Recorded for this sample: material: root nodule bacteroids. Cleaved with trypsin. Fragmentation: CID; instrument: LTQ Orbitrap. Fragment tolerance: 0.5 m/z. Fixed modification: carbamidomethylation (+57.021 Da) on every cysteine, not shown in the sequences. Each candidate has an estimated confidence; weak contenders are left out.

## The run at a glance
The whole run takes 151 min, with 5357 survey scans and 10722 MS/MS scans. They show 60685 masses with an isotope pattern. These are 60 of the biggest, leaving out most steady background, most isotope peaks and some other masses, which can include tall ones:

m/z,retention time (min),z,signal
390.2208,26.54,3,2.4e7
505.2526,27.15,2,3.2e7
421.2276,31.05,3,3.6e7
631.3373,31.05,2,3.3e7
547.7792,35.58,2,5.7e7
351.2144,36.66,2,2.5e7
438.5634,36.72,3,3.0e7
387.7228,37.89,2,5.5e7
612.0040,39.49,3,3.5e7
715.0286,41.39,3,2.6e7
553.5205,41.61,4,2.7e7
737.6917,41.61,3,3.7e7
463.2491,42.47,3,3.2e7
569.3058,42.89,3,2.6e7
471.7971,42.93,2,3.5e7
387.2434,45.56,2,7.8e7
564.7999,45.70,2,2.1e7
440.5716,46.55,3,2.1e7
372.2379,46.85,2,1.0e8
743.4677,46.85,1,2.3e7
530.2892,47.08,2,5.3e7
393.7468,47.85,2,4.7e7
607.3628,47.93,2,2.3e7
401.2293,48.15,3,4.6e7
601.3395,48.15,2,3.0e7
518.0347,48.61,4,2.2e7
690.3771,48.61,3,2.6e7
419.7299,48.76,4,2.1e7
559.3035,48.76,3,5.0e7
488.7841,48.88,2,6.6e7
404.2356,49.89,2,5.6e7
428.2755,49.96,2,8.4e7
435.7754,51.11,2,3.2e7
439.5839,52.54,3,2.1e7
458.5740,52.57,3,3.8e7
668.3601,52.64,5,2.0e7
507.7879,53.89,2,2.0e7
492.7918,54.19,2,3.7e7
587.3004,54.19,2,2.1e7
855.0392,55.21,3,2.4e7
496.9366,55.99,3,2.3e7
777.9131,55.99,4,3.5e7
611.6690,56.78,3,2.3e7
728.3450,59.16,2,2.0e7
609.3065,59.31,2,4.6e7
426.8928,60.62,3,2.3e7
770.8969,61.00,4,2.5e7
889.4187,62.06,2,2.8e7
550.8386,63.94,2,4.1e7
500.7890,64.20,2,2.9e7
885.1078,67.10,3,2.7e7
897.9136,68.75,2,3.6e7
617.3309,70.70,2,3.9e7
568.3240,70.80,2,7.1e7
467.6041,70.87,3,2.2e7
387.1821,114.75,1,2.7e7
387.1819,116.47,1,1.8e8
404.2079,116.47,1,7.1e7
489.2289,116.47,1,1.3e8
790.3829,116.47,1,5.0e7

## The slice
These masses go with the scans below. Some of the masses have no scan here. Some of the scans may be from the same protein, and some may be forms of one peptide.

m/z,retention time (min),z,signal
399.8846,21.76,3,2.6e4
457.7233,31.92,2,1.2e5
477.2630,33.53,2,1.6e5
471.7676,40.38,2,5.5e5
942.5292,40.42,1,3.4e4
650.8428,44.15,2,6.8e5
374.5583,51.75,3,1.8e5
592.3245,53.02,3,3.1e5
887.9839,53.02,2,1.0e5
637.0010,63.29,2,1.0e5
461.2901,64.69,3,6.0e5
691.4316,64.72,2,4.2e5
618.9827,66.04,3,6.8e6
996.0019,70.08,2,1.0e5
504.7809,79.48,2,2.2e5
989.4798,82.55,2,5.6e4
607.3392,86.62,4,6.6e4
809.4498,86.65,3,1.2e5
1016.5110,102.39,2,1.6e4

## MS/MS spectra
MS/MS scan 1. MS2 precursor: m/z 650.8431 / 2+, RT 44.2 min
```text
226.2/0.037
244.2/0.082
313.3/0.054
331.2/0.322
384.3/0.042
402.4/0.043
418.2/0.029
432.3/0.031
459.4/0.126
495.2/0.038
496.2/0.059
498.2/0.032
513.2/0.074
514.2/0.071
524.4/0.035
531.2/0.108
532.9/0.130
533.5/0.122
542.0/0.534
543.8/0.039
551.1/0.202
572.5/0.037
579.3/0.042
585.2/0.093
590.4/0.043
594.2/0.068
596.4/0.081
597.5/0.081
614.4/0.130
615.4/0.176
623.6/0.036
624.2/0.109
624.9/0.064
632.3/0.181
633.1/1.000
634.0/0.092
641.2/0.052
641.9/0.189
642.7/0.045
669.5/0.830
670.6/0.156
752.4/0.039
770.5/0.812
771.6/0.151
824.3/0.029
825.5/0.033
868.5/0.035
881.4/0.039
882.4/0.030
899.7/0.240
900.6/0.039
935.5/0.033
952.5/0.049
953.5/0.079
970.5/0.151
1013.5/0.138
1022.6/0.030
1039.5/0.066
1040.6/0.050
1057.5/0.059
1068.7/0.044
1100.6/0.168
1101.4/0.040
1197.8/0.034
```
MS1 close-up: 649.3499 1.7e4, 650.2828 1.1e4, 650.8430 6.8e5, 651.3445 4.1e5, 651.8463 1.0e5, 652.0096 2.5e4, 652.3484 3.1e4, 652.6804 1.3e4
Ion assignments:
244.2	y2 +PK
331.2	y3 +S
459.4	y5 +GA
572.5	y6 +L
669.5	y7 +P
770.5	y8 +T
1013.5	y10 +NE
1100.6	y11 +S
551.1	y11^2
531.2	b5
632.3	b6 +T
970.5	b10
1057.5	b11 +S
226.2	y2-H2O
313.3	y3-H2O
752.4	y8-H2O
542.0	y11-H2O^2
513.2	b5-H2O
614.4	b6-H2O
825.5	b8-NH3
952.5	b10-H2O
953.5	b10-NH3
1039.5	b11-H2O
899.7	y9 or b9
641.9	parent-H2O^2
670.6	y7 M+1
771.6	y8 M+1
1101.4	y11 M+1
Candidates, best first:
1) LSSNETPLGASPK (prob. 0.99)
Protein: Histidinol-phosphate aminotransferase (hisC, A0A8I2GNP2)

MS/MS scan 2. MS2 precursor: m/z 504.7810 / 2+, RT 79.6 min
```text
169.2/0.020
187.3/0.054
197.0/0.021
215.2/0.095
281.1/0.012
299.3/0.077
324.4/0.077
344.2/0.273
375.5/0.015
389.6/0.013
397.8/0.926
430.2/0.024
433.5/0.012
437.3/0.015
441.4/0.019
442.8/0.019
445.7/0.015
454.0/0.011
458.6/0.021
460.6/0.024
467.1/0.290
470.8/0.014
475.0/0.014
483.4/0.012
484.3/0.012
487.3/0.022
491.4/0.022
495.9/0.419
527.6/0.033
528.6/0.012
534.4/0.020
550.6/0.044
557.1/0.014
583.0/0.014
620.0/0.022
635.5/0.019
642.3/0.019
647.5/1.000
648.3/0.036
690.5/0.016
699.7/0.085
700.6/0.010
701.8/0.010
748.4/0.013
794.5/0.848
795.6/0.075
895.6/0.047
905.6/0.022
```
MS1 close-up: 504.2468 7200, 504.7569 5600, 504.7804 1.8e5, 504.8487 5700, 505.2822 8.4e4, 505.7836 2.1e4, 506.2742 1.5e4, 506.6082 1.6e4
Ion assignments:
437.3	y3 +FDR
647.5	y5 +PI
324.4	y5^2
794.5	y6 +F
397.8	y6^2
895.6	y7 +T
215.2	b2 +LT
344.2	b3-H2O
187.3	a2
495.9	parent-H2O^2
648.3	y5 M+1
795.6	y6 M+1
Candidates, best first:
1) LTFPIFDR (prob. 0.99)
Protein: Nitrogenase molybdenum-iron protein beta chain (DLJ82_7220, A0A2Z4YSW4)

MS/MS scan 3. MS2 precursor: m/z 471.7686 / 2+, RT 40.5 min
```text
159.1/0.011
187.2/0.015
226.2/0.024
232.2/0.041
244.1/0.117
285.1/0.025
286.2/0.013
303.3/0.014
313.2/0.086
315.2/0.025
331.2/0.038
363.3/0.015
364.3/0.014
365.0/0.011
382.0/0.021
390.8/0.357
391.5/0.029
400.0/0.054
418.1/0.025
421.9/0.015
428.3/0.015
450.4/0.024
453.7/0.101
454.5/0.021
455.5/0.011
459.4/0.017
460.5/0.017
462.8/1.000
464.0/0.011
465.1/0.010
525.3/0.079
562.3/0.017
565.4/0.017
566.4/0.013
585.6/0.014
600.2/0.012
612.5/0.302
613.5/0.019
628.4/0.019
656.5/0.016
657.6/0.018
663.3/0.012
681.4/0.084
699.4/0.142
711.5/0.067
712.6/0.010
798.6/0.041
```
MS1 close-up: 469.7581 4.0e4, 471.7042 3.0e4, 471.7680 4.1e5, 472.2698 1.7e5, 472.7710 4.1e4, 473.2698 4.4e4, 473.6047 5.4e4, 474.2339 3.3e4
Ion assignments:
244.1	y2 +PK
315.2	y3 +A
525.3	y5 +PL
612.5	y6 +S
711.5	y7 +V
798.6	y8 +S
400.0	y8^2
232.2	b3 +SGS
331.2	b4 +V
418.1	b5 +S
699.4	b8 +PLA
226.2	y2-H2O
390.8	y8-H2O^2
313.2	b4-H2O
681.4	b8-H2O
462.8	parent-H2O^2
613.5	y6 M+1
712.6	y7 M+1
Candidates, best first:
1) SGSVSPLAPK (prob. 0.99)
Protein: Arginine biosynthesis bifunctional protein ArgJ (argJ, A0A2K9Z8Q9)

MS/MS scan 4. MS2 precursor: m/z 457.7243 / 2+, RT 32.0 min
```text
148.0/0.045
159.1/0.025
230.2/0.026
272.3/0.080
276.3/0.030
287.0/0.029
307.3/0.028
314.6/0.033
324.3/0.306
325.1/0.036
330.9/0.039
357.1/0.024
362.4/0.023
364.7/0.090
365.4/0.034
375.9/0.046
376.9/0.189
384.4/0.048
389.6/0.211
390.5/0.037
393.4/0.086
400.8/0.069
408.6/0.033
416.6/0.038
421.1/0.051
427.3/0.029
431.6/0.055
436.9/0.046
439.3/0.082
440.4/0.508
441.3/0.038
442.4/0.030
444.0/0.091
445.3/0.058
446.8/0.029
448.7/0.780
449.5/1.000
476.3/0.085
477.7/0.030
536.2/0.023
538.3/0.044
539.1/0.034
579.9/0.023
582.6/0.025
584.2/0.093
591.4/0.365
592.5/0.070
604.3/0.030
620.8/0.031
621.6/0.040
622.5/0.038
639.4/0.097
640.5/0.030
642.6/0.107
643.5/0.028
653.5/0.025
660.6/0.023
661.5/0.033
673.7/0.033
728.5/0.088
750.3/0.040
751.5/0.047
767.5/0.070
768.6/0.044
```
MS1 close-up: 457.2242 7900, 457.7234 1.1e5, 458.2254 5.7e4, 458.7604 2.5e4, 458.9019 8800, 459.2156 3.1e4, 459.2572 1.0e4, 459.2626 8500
Ion assignments:
276.3	y2 +KE
476.3	y4 +VT
591.4	y5 +D
728.5	y6 +H
364.7	y6^2
324.3	b2 +WH
439.3	b3 +D
538.3	b4 +V
639.4	b5 +T
767.5	b6 +K
448.7	parent-H2O^2
592.5	y5 M+1
640.5	b5 M+1
768.6	b6 M+1
Candidates, best first:
1) WHDVTKE (prob. 0.99)
Protein: ABC transporter substrate-binding protein (EHI47_25295, A0A444HRZ0)

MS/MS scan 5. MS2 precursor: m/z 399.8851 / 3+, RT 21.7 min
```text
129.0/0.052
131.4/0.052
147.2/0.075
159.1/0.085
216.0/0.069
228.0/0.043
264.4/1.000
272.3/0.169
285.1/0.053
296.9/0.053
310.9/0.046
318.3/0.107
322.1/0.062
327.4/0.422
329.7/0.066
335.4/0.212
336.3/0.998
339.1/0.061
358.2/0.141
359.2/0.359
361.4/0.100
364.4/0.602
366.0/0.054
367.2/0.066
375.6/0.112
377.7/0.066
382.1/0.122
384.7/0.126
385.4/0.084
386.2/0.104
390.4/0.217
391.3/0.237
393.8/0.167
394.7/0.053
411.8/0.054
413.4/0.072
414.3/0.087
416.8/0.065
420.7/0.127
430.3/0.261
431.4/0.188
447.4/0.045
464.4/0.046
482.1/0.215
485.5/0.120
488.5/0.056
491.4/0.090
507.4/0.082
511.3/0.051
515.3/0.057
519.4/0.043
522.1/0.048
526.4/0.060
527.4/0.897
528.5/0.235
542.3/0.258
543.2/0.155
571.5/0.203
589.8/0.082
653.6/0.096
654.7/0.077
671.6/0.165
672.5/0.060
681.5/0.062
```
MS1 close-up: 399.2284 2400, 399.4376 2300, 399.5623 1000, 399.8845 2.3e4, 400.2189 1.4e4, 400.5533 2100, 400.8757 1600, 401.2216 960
Ion assignments: nothing assigned
Candidates, best first: not identified

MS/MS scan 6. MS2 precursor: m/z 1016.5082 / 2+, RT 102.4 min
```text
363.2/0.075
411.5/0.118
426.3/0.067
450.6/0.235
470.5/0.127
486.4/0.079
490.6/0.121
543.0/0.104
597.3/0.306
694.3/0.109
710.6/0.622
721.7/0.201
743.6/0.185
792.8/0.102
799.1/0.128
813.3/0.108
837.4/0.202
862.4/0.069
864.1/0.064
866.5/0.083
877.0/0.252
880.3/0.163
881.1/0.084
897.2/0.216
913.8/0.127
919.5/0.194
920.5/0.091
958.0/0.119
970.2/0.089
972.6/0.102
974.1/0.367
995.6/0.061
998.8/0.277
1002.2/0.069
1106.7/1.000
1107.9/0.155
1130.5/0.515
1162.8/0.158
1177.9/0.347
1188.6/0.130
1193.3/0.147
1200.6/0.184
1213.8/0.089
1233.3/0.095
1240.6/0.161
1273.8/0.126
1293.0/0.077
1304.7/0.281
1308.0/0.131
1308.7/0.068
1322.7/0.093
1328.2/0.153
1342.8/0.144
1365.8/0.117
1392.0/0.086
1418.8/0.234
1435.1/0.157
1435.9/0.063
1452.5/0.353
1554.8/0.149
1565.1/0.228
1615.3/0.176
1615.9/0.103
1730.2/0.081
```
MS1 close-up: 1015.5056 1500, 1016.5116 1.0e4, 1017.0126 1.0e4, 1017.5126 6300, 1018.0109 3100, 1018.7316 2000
Ion assignments:
597.3	y4
710.6	y5 +I
1106.7	y9
1177.9	y10 +A
1365.8	y12 +GM
1615.9	y14 +YS
1322.7	b13
837.4	b8-H2O
995.6	b10-H2O
1304.7	b13-H2O
Candidates, best first:
1) MDGIYSGMASPLVIFFQR (prob. 0.99)
Protein: ABC transporter substrate-binding protein (EHI47_25295, A0A444HRZ0)

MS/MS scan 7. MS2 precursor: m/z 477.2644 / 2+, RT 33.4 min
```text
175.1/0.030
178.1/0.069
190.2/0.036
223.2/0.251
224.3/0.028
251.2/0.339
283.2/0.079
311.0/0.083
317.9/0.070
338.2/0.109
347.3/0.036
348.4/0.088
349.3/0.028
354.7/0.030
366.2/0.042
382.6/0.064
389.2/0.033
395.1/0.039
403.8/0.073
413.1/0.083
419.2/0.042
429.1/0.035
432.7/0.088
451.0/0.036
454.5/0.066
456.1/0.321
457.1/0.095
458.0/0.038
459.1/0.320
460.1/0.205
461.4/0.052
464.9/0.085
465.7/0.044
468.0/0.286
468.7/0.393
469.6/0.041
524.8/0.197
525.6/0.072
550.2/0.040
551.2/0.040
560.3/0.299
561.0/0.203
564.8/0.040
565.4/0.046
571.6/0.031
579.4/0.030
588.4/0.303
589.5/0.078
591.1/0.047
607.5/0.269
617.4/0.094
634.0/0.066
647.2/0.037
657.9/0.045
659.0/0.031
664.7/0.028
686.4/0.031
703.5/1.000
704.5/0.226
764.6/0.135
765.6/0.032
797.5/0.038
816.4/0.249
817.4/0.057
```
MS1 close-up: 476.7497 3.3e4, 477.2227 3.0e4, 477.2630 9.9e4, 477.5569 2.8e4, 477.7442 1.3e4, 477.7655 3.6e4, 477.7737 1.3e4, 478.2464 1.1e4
Ion assignments:
175.1	y1 +R
347.3	y3 +TA
588.4	y5 +QL
703.5	y6 +D
816.4	y7 +I
251.2	b2 +HI
366.2	b3 +D
607.5	b5 +QL
686.4	y6-NH3
348.4	b3-H2O
223.2	a2
338.2	a3
468.7	parent-H2O^2
589.5	y5 M+1
704.5	y6 M+1
817.4	y7 M+1
Candidates, best first:
1) HIDQLTAR (prob. 0.99)
Protein: DNA gyrase subunit B (gyrB, A0A2Z4YJI6)

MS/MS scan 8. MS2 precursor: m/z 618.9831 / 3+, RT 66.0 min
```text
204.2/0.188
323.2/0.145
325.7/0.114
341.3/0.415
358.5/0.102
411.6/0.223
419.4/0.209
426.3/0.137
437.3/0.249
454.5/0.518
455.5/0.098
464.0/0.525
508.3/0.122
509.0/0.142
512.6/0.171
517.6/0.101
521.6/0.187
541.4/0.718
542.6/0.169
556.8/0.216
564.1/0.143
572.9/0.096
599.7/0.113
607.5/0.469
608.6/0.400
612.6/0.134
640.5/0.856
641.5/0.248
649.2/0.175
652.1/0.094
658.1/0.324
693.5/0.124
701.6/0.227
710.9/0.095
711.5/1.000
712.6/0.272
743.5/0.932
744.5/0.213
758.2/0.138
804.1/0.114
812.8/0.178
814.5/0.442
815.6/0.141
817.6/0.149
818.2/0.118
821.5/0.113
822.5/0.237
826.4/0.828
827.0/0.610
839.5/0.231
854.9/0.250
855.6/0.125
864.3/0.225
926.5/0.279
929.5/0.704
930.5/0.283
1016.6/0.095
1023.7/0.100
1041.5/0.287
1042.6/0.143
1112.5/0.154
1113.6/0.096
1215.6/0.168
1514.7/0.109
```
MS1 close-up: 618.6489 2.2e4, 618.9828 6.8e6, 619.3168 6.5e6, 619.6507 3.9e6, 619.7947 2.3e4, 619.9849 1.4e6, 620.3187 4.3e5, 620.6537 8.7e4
Ion assignments: nothing assigned
Candidates, best first: none found

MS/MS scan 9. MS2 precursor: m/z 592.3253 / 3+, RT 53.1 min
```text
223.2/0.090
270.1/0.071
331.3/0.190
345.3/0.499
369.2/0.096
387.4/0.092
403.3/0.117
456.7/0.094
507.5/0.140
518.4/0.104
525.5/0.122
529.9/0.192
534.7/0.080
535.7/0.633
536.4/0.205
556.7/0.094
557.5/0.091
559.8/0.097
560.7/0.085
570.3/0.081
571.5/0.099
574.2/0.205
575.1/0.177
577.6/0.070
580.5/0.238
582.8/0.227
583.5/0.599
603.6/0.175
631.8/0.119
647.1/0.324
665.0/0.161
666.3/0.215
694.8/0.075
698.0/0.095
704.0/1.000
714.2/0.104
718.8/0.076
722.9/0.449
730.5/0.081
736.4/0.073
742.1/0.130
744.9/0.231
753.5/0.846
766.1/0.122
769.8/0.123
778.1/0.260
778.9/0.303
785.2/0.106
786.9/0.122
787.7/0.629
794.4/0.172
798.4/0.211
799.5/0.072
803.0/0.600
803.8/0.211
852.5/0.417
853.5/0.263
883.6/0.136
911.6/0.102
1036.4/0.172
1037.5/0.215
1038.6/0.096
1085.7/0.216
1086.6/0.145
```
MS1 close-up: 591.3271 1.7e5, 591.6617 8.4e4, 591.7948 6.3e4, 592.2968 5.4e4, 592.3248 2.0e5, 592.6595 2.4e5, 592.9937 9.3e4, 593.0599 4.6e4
Ion assignments:
778.1	y7
345.3	y10^3 +ANA
603.6	y12^2 +GN
647.1	y13^2 +S
704.0	y14^2 +N
753.5	y15^2 +V
803.0	y16^2 +V
535.7	y16^3
852.5	y17^2 +V
270.1	b3 +AVV
369.2	b4 +V
694.8	y14-H2O^2
Candidates, best first:
1) AVVVNSGNANAFTGLKGR (prob. 0.99)
Protein: Arginine biosynthesis bifunctional protein ArgJ (argJ, A0A2K9Z8Q9)

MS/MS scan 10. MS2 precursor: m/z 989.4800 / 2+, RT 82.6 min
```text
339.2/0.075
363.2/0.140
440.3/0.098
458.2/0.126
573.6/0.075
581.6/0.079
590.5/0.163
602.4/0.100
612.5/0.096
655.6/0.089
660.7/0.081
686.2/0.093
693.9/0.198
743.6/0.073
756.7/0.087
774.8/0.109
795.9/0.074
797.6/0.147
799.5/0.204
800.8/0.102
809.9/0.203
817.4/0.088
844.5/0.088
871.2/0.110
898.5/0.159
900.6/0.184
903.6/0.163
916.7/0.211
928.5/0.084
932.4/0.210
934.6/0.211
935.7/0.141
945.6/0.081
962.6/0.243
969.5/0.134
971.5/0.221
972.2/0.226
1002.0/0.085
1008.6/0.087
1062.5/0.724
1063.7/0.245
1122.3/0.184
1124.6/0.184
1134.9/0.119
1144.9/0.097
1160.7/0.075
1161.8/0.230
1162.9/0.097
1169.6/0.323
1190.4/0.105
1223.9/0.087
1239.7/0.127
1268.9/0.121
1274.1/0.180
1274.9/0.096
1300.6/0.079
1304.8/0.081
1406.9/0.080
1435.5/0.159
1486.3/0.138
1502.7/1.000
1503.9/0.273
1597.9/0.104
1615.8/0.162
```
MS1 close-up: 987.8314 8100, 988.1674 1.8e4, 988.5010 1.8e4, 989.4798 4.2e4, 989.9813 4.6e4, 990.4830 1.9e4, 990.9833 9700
Ion assignments:
363.2	y3 +TDK
590.5	y5 +NI
934.6	y8 +CLA
1062.5	y10 +AG
1161.8	y11 +V
581.6	y11^2
817.4	b8
1615.8	b16
458.2	b5-H2O
686.2	b7-H2O
799.5	b8-H2O
898.5	b9-H2O
969.5	b10-H2O
1300.6	b13-NH3
1597.9	b16-H2O
1502.7	y14 or b15
935.7	y8 M+1
1162.9	y11 M+1
Candidates, best first:
1) GGTMEPMLVAGCLANITDK (prob. 0.99)
Protein: DUF1311 domain-containing protein (ELH90_20510, A0A7M3DYY6)

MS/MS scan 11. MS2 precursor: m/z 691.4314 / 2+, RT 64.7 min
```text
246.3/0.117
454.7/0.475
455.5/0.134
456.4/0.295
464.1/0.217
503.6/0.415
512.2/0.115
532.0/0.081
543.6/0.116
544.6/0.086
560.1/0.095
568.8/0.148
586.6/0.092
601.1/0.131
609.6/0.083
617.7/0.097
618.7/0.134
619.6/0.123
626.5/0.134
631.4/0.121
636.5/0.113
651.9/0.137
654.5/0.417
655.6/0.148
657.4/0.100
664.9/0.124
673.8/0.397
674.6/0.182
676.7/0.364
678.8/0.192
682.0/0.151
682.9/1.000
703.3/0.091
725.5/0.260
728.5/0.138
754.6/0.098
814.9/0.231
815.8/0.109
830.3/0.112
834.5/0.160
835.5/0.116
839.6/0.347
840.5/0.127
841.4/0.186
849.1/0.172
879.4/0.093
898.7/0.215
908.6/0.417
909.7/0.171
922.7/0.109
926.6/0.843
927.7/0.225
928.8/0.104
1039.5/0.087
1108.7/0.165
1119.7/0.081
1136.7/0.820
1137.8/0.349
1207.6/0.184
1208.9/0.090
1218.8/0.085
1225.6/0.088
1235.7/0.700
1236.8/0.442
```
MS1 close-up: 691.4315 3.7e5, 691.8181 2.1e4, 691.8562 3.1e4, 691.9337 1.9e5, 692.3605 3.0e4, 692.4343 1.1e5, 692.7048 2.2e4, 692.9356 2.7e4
Ion assignments:
246.3	y2 +VK
456.4	y4 +PL
543.6	y5 +S
657.4	y6 +N
728.5	y7 +A
841.4	y8 +I
1225.6	y12
654.5	b6
725.5	b7 +A
839.6	b8 +N
926.6	b9 +S
1136.7	b11 +PL
1235.7	b12 +V
636.5	b6-H2O
908.6	b9-H2O
1119.7	b11-NH3
1218.8	b12-NH3
682.9	parent-H2O^2
655.6	b6 M+1
840.5	b8 M+1
909.7	b9-H2O M+1
927.7	b9 M+1
1137.8	b11 M+1
1236.8	b12 M+1
Candidates, best first:
1) RIALSIANSPLVK (prob. 0.99)
Protein: Arginine biosynthesis bifunctional protein ArgJ (argJ, A0A2K9Z8Q9)

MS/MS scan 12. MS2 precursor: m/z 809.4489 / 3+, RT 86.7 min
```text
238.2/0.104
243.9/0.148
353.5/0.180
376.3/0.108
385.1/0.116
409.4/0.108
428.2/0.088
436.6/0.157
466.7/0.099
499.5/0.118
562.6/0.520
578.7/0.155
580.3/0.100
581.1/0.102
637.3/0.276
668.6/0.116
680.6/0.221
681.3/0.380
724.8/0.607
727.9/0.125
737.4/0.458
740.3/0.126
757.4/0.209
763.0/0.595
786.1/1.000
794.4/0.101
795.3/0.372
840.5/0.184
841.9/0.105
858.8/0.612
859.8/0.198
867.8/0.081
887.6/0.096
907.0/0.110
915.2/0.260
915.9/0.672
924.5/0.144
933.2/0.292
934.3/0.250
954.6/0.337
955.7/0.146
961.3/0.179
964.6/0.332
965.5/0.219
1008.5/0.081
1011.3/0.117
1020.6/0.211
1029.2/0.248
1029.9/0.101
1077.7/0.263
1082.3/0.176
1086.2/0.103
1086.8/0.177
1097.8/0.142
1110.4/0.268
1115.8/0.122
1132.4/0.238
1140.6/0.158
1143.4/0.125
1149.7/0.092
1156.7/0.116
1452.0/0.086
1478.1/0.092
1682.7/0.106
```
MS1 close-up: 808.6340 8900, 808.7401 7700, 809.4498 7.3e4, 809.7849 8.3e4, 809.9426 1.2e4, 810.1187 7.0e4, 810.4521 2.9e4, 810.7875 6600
Ion assignments:
376.3	y4
562.6	y6 +GE
466.7	y9^2 +VRD
637.3	y12^2 +LQV
680.6	y13^2 +S
737.4	y14^2 +L
794.4	y15^2 +D
858.8	y16^2 +K
915.2	y17^2 +L
964.6	y18^2 +V
1029.2	y19^2 +E
1086.2	y20^2 +N
724.8	y20^3
786.1	y22^3 +AL
954.6	b9
933.2	b17^2
961.3	b18^2 +G
1140.6	b22^2
727.9	y14-H2O^2
238.2	b3-H2O
580.3	y11^2 or b6-H2O
955.7	b9 M+1
Candidates, best first:
1) AALNEVLKDLSLQVVRDGEGATK (prob. 0.99)
Protein: Arginine biosynthesis bifunctional protein ArgJ (argJ, A0A2K9Z8Q9)

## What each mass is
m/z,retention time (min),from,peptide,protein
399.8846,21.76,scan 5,no label,-
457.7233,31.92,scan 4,WHDVTKE,ABC transporter substrate-binding protein (A0A444HRZ0)
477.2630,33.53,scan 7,HIDQLTAR,gyrB
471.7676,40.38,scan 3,SGSVSPLAPK,argJ
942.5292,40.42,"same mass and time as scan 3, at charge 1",SGSVSPLAPK,argJ
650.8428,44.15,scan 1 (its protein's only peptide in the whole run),LSSNETPLGASPK,hisC (rests on one peptide)
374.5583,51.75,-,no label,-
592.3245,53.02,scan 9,AVVVNSGNANAFTGLKGR,argJ
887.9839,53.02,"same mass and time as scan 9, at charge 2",AVVVNSGNANAFTGLKGR,argJ
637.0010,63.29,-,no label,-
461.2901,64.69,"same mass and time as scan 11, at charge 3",RIALSIANSPLVK,argJ
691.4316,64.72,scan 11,RIALSIANSPLVK,argJ
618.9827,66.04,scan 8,no label,-
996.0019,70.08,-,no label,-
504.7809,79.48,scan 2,LTFPIFDR,Nitrogenase molybdenum-iron protein beta chain (A0A2Z4YSW4)
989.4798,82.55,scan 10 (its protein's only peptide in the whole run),GGTMEPMLVAGCLANITDK,DUF1311 domain-containing protein (A0A7M3DYY6) (rests on one peptide)
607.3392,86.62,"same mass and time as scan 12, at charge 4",AALNEVLKDLSLQVVRDGEGATK,argJ
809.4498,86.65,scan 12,AALNEVLKDLSLQVVRDGEGATK,argJ
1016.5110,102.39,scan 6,MDGIYSGMASPLVIFFQR,ABC transporter substrate-binding protein (A0A444HRZ0)

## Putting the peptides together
- Scans 3, 9, 11 and 12: 4 peptides of Arginine biosynthesis bifunctional protein ArgJ (argJ, A0A2K9Z8Q9). These scans cover residues 7-16, 83-100, 272-294 and 311-323 of its 418 residues.
- Scans 4 and 6: 2 peptides of ABC transporter substrate-binding protein (EHI47_25295, A0A444HRZ0). These scans cover residues 482-499 and 522-528 of its 528 residues.